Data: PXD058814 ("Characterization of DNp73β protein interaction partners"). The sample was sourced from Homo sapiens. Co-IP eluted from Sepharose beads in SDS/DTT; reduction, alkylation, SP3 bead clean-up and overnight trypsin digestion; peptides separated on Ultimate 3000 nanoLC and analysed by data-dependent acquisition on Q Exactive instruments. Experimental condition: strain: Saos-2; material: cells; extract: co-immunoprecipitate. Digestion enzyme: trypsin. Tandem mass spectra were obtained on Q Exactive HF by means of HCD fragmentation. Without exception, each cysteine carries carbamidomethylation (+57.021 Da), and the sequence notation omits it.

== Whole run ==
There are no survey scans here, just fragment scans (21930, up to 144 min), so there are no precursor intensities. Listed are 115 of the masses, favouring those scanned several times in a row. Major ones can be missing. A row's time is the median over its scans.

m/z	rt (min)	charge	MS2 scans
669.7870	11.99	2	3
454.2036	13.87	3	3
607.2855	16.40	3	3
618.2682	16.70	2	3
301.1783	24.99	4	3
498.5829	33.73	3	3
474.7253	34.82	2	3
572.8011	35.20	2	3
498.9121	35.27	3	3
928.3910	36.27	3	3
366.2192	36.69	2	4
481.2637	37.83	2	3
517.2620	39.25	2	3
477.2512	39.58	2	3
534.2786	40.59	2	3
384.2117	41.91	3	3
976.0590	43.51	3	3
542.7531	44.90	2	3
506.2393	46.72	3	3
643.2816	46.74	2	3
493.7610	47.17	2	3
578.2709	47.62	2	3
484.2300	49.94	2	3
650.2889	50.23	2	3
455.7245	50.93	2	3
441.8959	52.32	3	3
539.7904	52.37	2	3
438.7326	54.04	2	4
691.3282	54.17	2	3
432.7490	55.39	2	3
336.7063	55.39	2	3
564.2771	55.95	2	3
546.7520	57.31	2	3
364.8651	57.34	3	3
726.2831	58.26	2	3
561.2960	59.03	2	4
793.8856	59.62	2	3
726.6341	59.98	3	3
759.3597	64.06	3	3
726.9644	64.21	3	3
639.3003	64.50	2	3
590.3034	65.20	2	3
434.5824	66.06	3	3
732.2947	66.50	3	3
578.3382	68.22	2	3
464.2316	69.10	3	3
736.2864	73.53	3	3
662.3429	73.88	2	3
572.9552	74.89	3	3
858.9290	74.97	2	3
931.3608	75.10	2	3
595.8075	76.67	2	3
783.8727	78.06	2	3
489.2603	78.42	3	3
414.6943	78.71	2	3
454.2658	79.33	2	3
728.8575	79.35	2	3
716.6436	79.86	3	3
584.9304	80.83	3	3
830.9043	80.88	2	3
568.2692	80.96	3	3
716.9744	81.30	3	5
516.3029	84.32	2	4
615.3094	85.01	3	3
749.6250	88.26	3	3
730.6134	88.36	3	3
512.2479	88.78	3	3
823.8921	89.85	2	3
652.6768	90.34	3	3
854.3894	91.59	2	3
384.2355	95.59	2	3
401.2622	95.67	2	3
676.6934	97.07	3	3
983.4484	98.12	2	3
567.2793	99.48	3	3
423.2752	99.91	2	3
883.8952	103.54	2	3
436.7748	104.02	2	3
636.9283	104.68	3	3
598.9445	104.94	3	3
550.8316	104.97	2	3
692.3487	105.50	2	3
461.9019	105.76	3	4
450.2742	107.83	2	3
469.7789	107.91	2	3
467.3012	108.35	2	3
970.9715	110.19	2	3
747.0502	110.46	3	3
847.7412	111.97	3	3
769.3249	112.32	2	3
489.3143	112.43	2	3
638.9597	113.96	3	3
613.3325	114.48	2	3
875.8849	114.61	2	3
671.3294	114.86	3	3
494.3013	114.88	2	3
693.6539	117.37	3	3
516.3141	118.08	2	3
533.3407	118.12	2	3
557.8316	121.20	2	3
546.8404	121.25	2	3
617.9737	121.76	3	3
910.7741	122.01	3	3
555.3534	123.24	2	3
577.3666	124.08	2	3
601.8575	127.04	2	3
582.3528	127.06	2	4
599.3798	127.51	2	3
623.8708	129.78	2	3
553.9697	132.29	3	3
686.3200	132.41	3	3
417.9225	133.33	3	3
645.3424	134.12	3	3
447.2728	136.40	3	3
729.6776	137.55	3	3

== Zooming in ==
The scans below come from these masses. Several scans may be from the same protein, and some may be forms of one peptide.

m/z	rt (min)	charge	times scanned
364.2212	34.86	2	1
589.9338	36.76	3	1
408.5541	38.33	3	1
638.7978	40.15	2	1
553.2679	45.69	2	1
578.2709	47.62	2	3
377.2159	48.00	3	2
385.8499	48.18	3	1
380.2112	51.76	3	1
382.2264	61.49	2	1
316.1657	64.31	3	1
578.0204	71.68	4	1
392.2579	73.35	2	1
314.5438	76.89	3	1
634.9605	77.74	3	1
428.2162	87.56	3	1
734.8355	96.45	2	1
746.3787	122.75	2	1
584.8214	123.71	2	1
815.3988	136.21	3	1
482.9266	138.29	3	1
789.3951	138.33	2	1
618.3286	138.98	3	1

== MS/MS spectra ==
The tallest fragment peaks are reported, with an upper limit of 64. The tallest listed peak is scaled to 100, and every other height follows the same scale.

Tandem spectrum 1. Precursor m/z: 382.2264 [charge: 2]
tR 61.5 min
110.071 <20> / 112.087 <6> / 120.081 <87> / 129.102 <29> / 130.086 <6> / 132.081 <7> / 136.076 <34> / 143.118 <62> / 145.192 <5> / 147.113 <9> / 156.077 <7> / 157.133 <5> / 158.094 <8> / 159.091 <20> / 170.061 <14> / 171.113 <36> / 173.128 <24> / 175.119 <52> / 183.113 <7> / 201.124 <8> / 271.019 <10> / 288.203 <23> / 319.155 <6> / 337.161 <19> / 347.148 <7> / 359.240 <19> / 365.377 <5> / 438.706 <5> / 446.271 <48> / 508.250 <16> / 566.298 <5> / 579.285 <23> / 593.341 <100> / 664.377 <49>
Labelled peaks:
ion	m/z
y1 +R	175.12
y2 +I	288.20
y3 +A	359.24
y4 +S	446.27
y5 +F	593.34
y6 +A	664.38
b2 +VA	171.11
y1-NH3	158.09
a2	143.12
immonium R-NH3	112.09
immonium F	120.08
Peptide matches:
* VAFSAIR (probable, 95%)
Source protein: Cerebellin-1 (CBLN1, P23435)

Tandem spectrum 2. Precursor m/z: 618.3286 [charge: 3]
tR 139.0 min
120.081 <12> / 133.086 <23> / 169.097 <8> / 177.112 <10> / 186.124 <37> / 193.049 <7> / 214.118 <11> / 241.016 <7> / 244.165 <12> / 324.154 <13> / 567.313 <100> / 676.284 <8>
Labelled peaks:
ion	m/z
y2 +PK	244.17
y5 +PPE	567.31
b2 +NV	214.12
b6	676.28
a2	186.12
internal EPP	324.15
immonium F	120.08
Peptide matches:
* NVFDEAILAALEPPEPK (likely, 75%)
* something unlisted (unlikely, 25%)
Source protein: Cell division control protein 42 homolog (CDC42, P60953), if the peptide is right

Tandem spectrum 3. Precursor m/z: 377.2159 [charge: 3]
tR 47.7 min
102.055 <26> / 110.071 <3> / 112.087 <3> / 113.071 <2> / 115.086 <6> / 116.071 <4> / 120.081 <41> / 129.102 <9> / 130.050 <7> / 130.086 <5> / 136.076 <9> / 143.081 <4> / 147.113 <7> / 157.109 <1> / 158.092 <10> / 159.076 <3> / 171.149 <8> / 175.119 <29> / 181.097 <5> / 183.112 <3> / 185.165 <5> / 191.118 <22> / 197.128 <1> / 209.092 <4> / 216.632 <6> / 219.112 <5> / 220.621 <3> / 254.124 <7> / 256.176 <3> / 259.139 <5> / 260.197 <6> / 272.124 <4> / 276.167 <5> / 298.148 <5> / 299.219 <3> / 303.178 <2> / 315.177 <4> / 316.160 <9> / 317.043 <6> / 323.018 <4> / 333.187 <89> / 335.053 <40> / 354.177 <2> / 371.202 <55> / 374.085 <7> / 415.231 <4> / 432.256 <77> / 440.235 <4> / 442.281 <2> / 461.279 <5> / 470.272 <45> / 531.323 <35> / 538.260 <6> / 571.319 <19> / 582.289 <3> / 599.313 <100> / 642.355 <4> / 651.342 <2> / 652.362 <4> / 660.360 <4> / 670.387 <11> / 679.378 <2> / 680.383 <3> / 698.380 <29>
Labelled peaks:
ion	m/z
y1 +R	175.12
y2 +T	276.17
y3 +G	333.19
y4 +V	432.26
y4++	216.63
y6 +ID	660.36
b4	470.27
b6 +ID	698.38
y1-H2O	157.11
y1-NH3	158.09
y2-NH3	259.14
y3-H2O	315.18
y3-NH3	316.16
y4-NH3	415.23
y6-H2O	642.36
b3-H2O++	191.12
a6	670.39
internal GT	159.08
internal DVG	272.12
immonium E	102.06
immonium R-NH3	112.09
Peptide matches:
* IERAIDVGTR (confident, 99%)
Source protein: Isoform 3 of Endothelial differentiation-related factor 1 (EDF1, O60869-3)

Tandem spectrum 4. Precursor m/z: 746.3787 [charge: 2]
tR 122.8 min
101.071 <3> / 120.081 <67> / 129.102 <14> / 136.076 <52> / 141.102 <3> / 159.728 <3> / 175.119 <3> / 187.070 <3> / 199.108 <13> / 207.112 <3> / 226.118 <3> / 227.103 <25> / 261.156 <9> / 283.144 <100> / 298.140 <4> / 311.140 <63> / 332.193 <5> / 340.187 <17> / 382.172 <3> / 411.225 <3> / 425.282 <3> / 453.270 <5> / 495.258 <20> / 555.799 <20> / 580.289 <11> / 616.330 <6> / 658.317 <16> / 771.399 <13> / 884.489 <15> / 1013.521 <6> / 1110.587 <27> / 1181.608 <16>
Labelled peaks: nothing assigned
Peptide matches: unidentified

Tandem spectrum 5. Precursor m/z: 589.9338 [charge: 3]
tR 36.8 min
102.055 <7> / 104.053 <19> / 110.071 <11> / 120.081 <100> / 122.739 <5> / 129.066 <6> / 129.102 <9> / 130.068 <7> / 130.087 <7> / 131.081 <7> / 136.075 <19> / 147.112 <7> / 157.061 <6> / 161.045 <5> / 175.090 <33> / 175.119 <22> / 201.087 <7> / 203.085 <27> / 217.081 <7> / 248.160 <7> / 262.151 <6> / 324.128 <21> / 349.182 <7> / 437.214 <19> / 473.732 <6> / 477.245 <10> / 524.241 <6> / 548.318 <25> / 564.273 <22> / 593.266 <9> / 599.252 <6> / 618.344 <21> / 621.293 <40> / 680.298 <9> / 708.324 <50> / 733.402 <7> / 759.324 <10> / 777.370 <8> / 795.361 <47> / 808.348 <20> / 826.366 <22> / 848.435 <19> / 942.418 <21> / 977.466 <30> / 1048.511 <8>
Labelled peaks:
ion	m/z
y1 +R	175.12
y2 +S	262.15
y3 +S	349.18
y4 +Q	477.25
y5 +S	564.27
y6 +G	621.29
y7 +S	708.32
y8 +S	795.36
y9 +F	942.42
b3 +DAH	324.13
b4 +L	437.21
b5 +S	524.24
b8 +SSQ	826.37
b6-H2O	593.27
b7-H2O	680.30
b8-H2O	808.35
immonium H	110.07
immonium F	120.08
Peptide matches:
* DAHLSSSQFSSGSQSSR (confident, 99%)
Source protein: Keratin, type I cytoskeletal 14 (KRT14, P02533) (or a close relative), a common contaminant

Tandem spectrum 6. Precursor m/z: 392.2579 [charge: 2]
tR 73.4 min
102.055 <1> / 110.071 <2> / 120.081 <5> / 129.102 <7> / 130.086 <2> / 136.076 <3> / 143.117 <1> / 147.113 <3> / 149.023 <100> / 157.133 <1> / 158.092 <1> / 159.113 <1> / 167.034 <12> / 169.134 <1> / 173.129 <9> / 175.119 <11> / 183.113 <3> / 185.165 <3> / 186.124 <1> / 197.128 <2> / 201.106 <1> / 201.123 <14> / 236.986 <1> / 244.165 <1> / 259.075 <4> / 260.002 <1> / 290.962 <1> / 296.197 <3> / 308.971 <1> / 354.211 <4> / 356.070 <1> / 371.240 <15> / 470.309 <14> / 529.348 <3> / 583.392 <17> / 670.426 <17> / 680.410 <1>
Labelled peaks:
ion	m/z
y1 +R	175.12
y3 +PV	371.24
y4 +V	470.31
y5 +I	583.39
y6 +S	670.43
b2 +LS	201.12
y1-NH3	158.09
y3-NH3	354.21
b2-H2O	183.11
b3-H2O	296.20
a2	173.13
internal VP-CO	169.13
internal VP	197.13
Peptide matches:
* LSIVPVR (probable, 90%)
Source protein: Small ribosomal subunit protein uS5 (RPS2, P15880)

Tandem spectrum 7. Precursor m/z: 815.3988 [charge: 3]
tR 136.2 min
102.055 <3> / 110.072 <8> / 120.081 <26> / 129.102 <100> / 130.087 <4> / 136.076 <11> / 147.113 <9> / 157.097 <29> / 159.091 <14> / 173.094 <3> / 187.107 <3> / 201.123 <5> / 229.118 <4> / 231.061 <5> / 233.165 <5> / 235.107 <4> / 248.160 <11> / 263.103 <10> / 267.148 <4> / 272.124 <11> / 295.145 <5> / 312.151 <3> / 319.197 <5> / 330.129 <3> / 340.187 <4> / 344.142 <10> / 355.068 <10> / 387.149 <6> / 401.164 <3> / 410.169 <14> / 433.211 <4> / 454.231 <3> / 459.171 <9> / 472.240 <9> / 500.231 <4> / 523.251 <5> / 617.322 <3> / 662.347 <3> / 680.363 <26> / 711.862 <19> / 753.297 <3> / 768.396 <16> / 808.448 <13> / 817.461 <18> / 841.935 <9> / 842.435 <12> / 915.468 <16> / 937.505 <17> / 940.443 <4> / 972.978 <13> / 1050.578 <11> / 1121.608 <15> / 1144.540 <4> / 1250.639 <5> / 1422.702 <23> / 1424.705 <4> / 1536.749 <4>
Labelled peaks:
ion	m/z
y1 +K	147.11
y2 +T	248.16
y3 +A	319.20
y6 +PTY	680.36
y7 +K	808.45
y8 +E	937.51
y9 +I	1050.58
y10 +A	1121.61
y11 +E	1250.64
y13 +GD	1422.70
y13++	711.86
y14++ +I	768.40
y15++ +F	841.94
y16++ +F	915.47
y17++ +D	972.98
y20++ +DDL	1144.54
b2 +GV	157.10
b3 +D	272.12
b4 +D	387.15
b5 +L	500.23
y1-NH3	130.09
y6-H2O	662.35
y11-NH3++	617.32
a2	129.10
a5	472.24
internal DL-CO	201.12
internal DL	229.12
internal DD	231.06
internal YA	235.11
internal DF	263.10
internal FF-CO	267.15
internal FF	295.15
internal VDD	330.13
internal DDL	344.14
internal DFF	410.17
internal DDLD	459.17
internal LDFF	523.25
immonium E	102.06
immonium F	120.08
immonium Y	136.08
y15++ isotope	842.44
Peptide matches:
* GVDDLDFFIGDEAIEKPTYATK (confident, 99%)
Source protein: Actin-related protein 3 (ACTR3, P61158)

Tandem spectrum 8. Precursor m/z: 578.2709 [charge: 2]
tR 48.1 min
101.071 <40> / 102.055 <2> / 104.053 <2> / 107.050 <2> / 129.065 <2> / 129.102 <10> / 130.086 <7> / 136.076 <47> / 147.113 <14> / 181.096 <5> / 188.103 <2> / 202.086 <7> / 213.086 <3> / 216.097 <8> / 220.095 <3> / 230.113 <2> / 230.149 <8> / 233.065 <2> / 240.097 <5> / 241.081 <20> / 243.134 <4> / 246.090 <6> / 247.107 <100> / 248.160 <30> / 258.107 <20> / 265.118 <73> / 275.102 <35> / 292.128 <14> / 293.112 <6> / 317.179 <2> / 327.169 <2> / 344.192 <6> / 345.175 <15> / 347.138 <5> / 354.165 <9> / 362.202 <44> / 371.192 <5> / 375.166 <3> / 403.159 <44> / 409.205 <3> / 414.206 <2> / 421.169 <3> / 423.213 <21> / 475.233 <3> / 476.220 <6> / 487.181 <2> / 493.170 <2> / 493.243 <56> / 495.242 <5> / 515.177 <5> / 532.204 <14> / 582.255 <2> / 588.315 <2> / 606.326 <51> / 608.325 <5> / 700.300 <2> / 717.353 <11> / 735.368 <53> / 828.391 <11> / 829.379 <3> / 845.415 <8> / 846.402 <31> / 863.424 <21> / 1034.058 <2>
Labelled peaks:
ion	m/z
y1 +K	147.11
y2 +T	248.16
y3 +N	362.20
y4 +M	493.24
y5 +L	606.33
y6 +E	735.37
y7 +Q	863.42
b2 +EY	293.11
b3 +Q	421.17
y1-H2O	129.10
y1-NH3	130.09
y2-H2O	230.15
y3-H2O	344.19
y3-NH3	345.18
y4-H2O	475.23
y4-NH3	476.22
y5-H2O	588.32
y6-H2O	717.35
y7-H2O	845.42
y7-NH3	846.40
y7-H2O++	423.21
b2-H2O	275.10
b3-H2O	403.16
b4-H2O	532.20
a1	102.06
a2	265.12
internal NT-CO	188.10
internal NT	216.10
internal QE-CO	230.11
internal QE-H2O	240.10
internal EL	243.13
internal MN	246.09
internal QE	258.11
internal YQ	292.13
internal MNT	347.14
internal QEL	371.19
immonium Q	101.07
immonium M	104.05
immonium Y	136.08
Peptide matches:
* EYQELMNTK (confident, 99%)
Source protein: Keratin, type II cytoskeletal 5 (KRT5, P13647) (or a close relative), a common contaminant

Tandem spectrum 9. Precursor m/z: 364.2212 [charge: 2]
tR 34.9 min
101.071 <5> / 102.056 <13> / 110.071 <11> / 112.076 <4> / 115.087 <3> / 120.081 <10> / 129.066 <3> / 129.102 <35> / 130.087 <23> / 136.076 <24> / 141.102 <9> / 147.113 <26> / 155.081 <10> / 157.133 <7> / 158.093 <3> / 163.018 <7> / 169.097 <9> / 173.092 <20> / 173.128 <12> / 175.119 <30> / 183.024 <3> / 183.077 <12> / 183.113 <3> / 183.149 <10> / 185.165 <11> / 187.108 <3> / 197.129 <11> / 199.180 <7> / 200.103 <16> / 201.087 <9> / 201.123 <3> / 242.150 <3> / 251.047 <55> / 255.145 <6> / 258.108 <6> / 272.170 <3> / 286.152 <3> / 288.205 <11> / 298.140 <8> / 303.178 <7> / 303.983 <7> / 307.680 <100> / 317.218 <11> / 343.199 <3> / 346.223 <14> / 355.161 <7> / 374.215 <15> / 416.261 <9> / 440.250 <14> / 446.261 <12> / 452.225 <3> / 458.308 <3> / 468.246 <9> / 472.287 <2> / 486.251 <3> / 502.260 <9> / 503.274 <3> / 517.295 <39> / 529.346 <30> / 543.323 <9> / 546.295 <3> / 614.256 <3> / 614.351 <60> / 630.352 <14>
Labelled peaks:
ion	m/z
y1 +K	147.11
y3 +GL	317.22
y4 +E	446.26
y5 +A	517.30
y6 +P	614.35
y6++	307.68
b5	468.25
y1-H2O	129.10
y1-NH3	130.09
a2	183.15
a5	440.25
internal AEG	258.11
internal PAE	298.14
internal PAEG	355.16
immonium E	102.06
Peptide matches:
* LPAEGLK (probable, 95%)
* IPAEGIK (unlikely, 5%)
The sequence fits with Ile and with Leu.
Source protein: E3 ubiquitin-protein ligase RNF13 (RNF13, O43567) (or a close relative)

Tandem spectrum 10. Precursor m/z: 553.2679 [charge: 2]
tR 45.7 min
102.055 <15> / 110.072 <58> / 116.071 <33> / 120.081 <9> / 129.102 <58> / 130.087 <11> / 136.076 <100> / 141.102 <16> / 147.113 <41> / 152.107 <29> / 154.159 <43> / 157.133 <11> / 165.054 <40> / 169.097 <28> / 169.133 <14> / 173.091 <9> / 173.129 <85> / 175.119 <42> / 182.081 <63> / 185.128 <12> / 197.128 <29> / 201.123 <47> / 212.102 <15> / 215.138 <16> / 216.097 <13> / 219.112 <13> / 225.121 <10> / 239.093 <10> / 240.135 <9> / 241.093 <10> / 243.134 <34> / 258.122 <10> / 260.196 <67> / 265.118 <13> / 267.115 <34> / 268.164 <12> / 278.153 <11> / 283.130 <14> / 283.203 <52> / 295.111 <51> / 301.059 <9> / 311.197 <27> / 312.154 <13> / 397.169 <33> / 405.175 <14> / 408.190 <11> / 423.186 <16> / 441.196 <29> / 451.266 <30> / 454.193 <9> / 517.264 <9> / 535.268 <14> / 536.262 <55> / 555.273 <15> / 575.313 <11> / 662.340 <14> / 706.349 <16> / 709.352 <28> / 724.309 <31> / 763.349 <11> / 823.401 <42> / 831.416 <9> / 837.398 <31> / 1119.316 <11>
Labelled peaks:
ion	m/z
y1 +Y	182.08
y2 +T	283.13
y3 +N	397.17
y4 +G	454.19
b2 +SL	201.12
b4 +LH	451.27
b7 +SNG	709.35
b8 +N	823.40
y2-H2O	265.12
a2	173.13
immonium H	110.07
immonium Y	136.08
Peptide matches:
* SLLHSNGNTY (confident, 99%)

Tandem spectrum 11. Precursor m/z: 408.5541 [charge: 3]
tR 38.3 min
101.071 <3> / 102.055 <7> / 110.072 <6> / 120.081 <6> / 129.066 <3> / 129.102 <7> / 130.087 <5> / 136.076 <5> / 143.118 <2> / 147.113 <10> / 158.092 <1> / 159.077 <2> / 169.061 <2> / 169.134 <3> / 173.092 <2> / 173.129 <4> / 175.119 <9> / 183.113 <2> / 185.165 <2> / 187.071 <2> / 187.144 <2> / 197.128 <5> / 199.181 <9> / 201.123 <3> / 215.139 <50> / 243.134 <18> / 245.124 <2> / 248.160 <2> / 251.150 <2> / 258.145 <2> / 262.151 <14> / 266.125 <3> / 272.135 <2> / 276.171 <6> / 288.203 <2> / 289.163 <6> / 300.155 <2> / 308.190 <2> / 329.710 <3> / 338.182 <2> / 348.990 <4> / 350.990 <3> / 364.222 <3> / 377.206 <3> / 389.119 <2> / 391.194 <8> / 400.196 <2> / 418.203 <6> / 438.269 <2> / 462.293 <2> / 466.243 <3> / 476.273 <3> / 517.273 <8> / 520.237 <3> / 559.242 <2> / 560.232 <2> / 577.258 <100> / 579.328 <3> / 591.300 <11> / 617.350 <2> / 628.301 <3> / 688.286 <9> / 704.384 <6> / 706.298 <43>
Labelled peaks:
ion	m/z
y1 +R	175.12
y2 +N	289.16
y3 +E	418.20
y4 +V	517.27
b2 +SL	201.12
b3 +H	338.18
b4 +Q	466.24
b5 +L	579.33
y1-NH3	158.09
y2-NH3	272.14
y3-H2O	400.20
y5-NH3	628.30
b2-H2O	183.11
a2	173.13
immonium Q	101.07
immonium E	102.06
immonium H	110.07
Peptide matches:
* SLHQLQVENR (probable, 90%)
Source protein: Protein AF-10 (MLLT10, P55197)

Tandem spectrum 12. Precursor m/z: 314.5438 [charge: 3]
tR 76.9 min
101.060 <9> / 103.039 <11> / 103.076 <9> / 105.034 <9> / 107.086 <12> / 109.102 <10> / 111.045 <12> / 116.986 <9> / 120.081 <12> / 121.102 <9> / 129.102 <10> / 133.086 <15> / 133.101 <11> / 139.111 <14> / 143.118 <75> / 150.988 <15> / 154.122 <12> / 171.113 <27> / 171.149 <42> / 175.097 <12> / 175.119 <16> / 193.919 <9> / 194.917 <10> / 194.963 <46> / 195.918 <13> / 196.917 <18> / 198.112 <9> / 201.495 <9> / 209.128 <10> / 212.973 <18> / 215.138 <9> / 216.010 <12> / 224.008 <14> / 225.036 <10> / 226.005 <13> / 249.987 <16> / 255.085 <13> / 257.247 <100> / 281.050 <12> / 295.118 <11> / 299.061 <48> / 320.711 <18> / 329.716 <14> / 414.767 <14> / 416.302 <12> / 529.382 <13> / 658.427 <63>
Labelled peaks:
ion	m/z
y1 +R	175.12
y3 +IK	416.30
y4 +I	529.38
y5 +E	658.43
y5++	329.72
y7++ +GI	414.77
b2 +IG	171.11
y5-H2O++	320.71
a2	143.12
Peptide matches:
* IGIEIIKR (probable, 90%)
Source protein: 60 kDa heat shock protein, mitochondrial (HSPD1, P10809)

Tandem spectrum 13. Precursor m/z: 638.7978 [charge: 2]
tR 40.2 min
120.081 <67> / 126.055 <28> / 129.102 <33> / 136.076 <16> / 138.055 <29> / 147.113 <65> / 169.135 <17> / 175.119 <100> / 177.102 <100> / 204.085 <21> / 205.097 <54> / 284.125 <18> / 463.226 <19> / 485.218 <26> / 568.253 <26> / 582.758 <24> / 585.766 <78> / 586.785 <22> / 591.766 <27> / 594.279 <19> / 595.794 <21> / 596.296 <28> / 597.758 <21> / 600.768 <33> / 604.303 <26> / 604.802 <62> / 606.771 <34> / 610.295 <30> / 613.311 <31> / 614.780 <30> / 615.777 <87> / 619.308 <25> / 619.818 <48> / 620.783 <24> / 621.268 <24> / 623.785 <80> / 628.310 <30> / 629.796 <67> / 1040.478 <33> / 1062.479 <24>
Labelled peaks: nothing assigned
Peptide matches: unidentified

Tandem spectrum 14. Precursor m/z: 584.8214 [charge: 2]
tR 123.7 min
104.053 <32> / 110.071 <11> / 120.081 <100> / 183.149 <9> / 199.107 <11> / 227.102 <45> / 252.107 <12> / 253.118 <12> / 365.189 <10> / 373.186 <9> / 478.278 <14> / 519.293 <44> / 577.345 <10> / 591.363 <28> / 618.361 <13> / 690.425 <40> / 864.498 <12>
Labelled peaks:
ion	m/z
y2 +FS	253.12
b3 +GGH	252.11
b4 +L	365.19
b5 +I	478.28
b6 +L	591.36
b7 +V	690.43
internal PE-CO	199.11
internal PE	227.10
immonium H	110.07
immonium F	120.08
Peptide matches:
* GGHLILVPEFS (confident, 99%)
Source protein: E3 ubiquitin-protein ligase RNF13 (RNF13, O43567)

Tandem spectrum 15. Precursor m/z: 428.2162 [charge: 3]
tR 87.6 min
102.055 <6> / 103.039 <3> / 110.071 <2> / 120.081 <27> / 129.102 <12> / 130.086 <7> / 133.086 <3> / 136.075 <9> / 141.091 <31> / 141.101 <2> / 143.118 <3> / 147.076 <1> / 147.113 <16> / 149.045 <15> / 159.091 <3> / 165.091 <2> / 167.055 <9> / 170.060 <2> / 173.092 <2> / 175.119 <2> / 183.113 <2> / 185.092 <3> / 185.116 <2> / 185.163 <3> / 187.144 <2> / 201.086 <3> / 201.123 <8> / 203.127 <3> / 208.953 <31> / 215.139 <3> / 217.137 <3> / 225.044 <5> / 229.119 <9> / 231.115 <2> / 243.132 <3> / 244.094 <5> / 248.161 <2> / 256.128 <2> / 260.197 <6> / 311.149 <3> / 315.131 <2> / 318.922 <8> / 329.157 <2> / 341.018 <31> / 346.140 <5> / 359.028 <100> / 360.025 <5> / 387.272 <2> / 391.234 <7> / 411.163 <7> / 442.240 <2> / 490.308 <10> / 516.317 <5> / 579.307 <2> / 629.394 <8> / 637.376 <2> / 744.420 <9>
Labelled peaks:
ion	m/z
y1 +K	147.11
y2 +L	260.20
y3 +M	391.23
y4 +V	490.31
y5 +F	637.38
y1-H2O	129.10
y1-NH3	130.09
b2-H2O	185.09
b3-H2O	256.13
immonium E	102.06
immonium F	120.08
Peptide matches:
* TTAENEFVMLK (confident, 99%)
Source protein: Keratin, type II cytoskeletal 5 (KRT5, P13647) (or a close relative), a common contaminant

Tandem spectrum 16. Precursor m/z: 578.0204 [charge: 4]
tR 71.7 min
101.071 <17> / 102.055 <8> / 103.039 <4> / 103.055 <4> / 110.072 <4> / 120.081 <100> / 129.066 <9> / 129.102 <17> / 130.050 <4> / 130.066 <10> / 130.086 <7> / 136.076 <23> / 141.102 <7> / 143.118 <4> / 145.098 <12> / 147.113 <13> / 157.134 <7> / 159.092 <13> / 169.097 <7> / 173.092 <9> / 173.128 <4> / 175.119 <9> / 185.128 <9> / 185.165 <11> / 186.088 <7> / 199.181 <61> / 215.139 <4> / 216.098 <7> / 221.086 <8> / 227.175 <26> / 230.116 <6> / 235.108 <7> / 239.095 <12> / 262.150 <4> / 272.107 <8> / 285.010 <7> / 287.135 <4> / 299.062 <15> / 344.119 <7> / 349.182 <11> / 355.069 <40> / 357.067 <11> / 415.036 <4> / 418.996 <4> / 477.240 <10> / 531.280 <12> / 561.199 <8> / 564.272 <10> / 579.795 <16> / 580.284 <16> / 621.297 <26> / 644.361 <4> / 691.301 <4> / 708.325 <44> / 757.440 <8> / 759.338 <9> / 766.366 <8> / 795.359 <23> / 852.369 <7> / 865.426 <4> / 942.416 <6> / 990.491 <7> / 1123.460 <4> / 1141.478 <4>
Against scan 5, the neutral mass is about 541.27 Da heavier. Shared peaks include scan 5's y1, y2, y3, y4, y5, y6, y7 and y8.
Labelled peaks:
ion	m/z
y1 +R	175.12
y2 +S	262.15
y3 +S	349.18
y4 +Q	477.24
y5 +S	564.27
y6 +G	621.30
y7 +S	708.33
y8 +S	795.36
b2 +LL	227.18
y4-H2O++	230.12
y7-NH3	691.30
a2	199.18
internal SQ	216.10
internal FS	235.11
immonium Q	101.07
immonium E	102.06
immonium H	110.07
immonium F	120.08
Peptide matches:
* LLEGEDAHLSSSQFSSGSQSSR (probable, 90%)
Source protein: Keratin, type I cytoskeletal 14 (KRT14, P02533) (or a close relative), a common contaminant

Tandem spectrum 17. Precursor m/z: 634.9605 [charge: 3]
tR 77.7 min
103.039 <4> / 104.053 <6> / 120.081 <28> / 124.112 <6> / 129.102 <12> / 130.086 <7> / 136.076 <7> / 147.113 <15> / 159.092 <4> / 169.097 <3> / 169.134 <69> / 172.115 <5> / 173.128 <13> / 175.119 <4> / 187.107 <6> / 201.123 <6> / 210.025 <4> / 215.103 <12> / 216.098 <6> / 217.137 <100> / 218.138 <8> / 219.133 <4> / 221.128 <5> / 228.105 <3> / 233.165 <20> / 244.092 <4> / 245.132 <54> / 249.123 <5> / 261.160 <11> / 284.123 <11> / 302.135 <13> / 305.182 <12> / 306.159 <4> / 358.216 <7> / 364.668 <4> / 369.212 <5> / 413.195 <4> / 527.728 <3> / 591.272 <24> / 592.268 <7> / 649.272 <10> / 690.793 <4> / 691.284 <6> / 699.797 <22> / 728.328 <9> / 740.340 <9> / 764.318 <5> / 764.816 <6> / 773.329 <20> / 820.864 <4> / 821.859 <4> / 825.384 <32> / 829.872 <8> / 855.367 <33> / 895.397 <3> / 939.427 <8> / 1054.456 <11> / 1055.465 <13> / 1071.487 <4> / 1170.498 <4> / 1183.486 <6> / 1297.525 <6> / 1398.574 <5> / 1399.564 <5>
Labelled peaks:
ion	m/z
y1 +K	147.11
y3 +SA	305.18
y6 +GND	591.27
y7 +H	728.33
y7++	364.67
y8 +P	825.38
y8++	413.20
y9 +N	939.43
y10 +D	1054.46
y10++	527.73
y11 +E	1183.49
y12 +N	1297.53
y12++	649.27
y13 +T	1398.57
y13++	699.80
y14++ +F	773.33
y15++ +L	829.87
y16++ +M	895.40
b2 +IM	245.13
b3 +L	358.22
y1-H2O	129.10
y1-NH3	130.09
y2-NH3	201.12
y13-H2O++	690.79
y13-NH3++	691.28
y14-H2O++	764.32
y14-NH3++	764.82
y15-H2O++	820.86
a2	217.14
internal TN	216.10
internal FT-CO	221.13
internal LF-CO	233.17
internal NE	244.09
internal FT	249.12
internal LF	261.16
immonium M	104.05
immonium F	120.08
a2 isotope	218.14
y10 isotope	1055.47
Peptide matches:
* IMLFTNEDNPHGNDSAK (confident, 99%)
Source protein: X-ray repair cross-complementing protein 6 (XRCC6, P12956)

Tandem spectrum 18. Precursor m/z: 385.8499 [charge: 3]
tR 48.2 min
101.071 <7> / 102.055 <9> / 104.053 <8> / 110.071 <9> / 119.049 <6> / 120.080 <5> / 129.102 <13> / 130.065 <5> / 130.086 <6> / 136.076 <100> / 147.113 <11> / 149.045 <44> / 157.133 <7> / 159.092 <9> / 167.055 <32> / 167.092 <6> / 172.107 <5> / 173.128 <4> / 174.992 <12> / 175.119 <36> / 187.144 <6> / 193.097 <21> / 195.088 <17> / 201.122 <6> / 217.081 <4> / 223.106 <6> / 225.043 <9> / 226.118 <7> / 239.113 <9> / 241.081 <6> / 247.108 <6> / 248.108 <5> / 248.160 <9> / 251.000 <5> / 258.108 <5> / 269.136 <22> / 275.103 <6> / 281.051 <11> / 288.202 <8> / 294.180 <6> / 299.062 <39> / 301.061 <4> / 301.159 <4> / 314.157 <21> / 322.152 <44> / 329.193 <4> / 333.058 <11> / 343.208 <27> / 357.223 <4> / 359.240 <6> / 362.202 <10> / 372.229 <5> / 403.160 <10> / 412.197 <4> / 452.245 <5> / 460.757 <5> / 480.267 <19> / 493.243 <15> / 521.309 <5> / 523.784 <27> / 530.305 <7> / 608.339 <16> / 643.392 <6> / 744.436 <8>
The same neutral mass as scan 8, in a different charge state and at about the same time. The peaks in common include scan 8's y1, y2, y3 and y4.
Labelled peaks:
ion	m/z
y1 +K	147.11
y2 +T	248.16
y3 +N	362.20
y4 +M	493.24
y1-H2O	129.10
y1-NH3	130.09
b2-H2O	275.10
b3-H2O	403.16
a1	102.06
immonium Q	101.07
immonium M	104.05
immonium Y	136.08
Peptide matches:
* EYQELMNTK (confident, 98%)
Source protein: Keratin, type II cytoskeletal 5 (KRT5, P13647) (or a close relative), a common contaminant

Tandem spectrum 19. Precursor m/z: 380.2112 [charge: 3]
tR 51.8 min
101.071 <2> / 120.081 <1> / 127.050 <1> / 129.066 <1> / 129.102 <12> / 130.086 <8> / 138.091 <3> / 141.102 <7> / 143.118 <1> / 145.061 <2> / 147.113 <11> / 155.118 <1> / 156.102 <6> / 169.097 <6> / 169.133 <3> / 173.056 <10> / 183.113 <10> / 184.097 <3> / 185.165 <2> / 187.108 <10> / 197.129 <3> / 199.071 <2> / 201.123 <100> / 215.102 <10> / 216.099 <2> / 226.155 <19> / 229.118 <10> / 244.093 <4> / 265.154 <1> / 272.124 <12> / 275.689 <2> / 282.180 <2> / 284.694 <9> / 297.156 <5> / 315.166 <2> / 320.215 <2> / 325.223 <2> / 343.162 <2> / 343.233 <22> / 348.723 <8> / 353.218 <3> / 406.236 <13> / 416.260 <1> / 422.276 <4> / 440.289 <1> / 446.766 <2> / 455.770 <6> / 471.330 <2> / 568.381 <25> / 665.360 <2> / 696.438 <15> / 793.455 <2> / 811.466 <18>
Labelled peaks: nothing assigned
Peptide matches: unknown

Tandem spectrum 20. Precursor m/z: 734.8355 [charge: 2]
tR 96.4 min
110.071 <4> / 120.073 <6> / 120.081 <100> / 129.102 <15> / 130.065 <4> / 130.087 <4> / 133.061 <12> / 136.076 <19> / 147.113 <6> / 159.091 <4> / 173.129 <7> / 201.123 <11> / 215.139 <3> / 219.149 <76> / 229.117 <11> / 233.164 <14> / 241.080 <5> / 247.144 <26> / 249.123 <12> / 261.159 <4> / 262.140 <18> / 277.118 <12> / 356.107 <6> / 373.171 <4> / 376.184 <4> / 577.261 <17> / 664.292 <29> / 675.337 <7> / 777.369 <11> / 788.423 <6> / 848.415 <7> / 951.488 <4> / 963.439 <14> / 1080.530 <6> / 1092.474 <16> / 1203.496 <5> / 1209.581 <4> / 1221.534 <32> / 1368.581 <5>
Labelled peaks: nothing assigned
Peptide matches: no peptide assigned

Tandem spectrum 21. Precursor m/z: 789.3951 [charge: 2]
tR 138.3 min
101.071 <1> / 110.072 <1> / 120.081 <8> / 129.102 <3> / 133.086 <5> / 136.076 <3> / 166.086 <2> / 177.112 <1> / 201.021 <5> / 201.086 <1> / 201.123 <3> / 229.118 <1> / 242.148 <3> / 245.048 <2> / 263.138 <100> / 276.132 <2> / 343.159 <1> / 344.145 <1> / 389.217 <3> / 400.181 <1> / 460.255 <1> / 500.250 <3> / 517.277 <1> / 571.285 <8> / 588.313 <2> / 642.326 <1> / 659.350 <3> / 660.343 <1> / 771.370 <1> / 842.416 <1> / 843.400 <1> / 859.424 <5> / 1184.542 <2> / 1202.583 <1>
Labelled peaks:
ion	m/z
y1 +F	166.09
y2 +P	263.14
b2 +QF	276.13
b3 +L	389.22
b4 +Q	517.28
b5 +A	588.31
b6 +A	659.35
b8 +EA	859.42
b4-NH3	500.25
b5-NH3	571.29
b6-NH3	642.33
b7-NH3	771.37
b11-H2O	1184.54
a1	101.07
internal AE	201.09
internal ID-CO	201.12
internal ID	229.12
internal LQ	242.15
internal AAEA	343.16
internal IDD	344.15
internal QAAE	400.18
internal FLQA	460.26
immonium F	120.08
Peptide matches:
* QFLQAAEAIDDIPF (confident, 99%)
Source protein: Protein disulfide-isomerase (P4HB, P07237)

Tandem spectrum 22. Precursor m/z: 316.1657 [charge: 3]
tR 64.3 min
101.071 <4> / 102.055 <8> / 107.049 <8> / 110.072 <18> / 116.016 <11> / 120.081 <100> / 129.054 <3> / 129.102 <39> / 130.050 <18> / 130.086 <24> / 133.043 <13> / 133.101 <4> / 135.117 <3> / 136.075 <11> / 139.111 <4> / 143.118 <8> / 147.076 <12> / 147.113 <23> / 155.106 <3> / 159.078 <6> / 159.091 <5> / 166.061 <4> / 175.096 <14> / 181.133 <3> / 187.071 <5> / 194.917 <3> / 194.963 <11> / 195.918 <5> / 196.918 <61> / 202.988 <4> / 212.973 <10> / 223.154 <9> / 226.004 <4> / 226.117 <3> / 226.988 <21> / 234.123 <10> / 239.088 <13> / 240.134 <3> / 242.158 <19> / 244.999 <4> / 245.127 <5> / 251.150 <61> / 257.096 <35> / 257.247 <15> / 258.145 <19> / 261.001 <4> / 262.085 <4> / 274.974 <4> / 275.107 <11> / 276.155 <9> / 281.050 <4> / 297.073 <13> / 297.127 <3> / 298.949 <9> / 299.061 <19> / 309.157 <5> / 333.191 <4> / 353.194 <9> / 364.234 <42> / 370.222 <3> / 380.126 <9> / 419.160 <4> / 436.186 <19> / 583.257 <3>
Labelled peaks:
ion	m/z
y1 +K	147.11
y2 +E	276.16
y3 +C	436.19
y4 +F	583.26
b2 +LH	251.15
b3 +L	364.23
y1-H2O	129.10
y1-NH3	130.09
y2-H2O	258.15
y3-NH3	419.16
a2	223.15
immonium E	102.06
immonium H	110.07
immonium F	120.08
immonium C(cam)	133.04
Peptide matches:
* LHLFCEK (confident, 99%)
Source protein: E3 ubiquitin-protein ligase TRIM21 (TRIM21, P19474)

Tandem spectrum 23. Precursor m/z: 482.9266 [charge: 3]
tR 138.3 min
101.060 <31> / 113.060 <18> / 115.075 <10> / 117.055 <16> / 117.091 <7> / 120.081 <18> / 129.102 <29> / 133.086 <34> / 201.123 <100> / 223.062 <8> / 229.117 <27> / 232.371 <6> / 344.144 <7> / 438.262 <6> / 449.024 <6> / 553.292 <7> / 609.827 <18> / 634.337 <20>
Labelled peaks:
ion	m/z
y6	634.34
y8++ +LK	438.26
y10++ +DD	553.29
y11++ +L	609.83
b2 +DL	229.12
y1-H2O	129.10
a2	201.12
internal LDD	344.14
Peptide matches:
* DLLDDLKSELTGK (probable, 90%)
Source protein: Annexin A5 (ANXA5, P08758)

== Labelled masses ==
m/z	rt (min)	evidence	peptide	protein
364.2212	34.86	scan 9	LPAEGLK	RNF13 (or a close relative)
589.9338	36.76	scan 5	DAHLSSSQFSSGSQSSR	KRT14 (or a close relative), a contaminant
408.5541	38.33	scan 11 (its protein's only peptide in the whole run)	SLHQLQVENR	MLLT10 (rests on one peptide)
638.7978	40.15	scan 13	no label	-
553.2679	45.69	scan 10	SLLHSNGNTY	-
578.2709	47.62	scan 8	EYQELMNTK	KRT5 (or a close relative), a contaminant
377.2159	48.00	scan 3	IERAIDVGTR	EDF1
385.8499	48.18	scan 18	EYQELMNTK	KRT5 (or a close relative), a contaminant
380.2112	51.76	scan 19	no label	-
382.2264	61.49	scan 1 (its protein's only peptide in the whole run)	VAFSAIR	CBLN1 (rests on one peptide)
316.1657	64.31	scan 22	LHLFCEK	TRIM21
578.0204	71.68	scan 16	LLEGEDAHLSSSQFSSGSQSSR	KRT14 (or a close relative), a contaminant
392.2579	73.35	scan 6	LSIVPVR	RPS2
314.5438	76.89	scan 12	IGIEIIKR	HSPD1
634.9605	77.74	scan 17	IMLFTNEDNPHGNDSAK	XRCC6
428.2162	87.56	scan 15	TTAENEFVMLK	KRT5 (or a close relative), a contaminant
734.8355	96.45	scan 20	no label	-
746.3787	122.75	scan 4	no label	-
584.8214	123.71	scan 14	GGHLILVPEFS	RNF13
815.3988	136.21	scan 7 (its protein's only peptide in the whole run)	GVDDLDFFIGDEAIEKPTYATK	ACTR3 (rests on one peptide)
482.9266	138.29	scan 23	DLLDDLKSELTGK	ANXA5
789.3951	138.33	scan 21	QFLQAAEAIDDIPF	P4HB
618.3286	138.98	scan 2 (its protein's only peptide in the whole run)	NVFDEAILAALEPPEPK (uncertain)	CDC42, if the peptide is right (rests on one peptide)

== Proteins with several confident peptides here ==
- Scans 5 and 16: 2 peptides of Keratin, type I cytoskeletal 14 (KRT14, P02533), a common contaminant. These scans cover residues 418-439 of its 472 residues.
- Scans 8, 15 and 18: 2 peptides of Keratin, type II cytoskeletal 5 (KRT5, P13647), a common contaminant. These scans cover residues 266-276 and 452-460 of its 590 residues.
- Scans 9 and 14: 2 peptides of E3 ubiquitin-protein ligase RNF13 (RNF13, O43567). These scans cover residues 59-65 and 167-177 of its 381 residues. 1 of the peptides could also come from a close relative.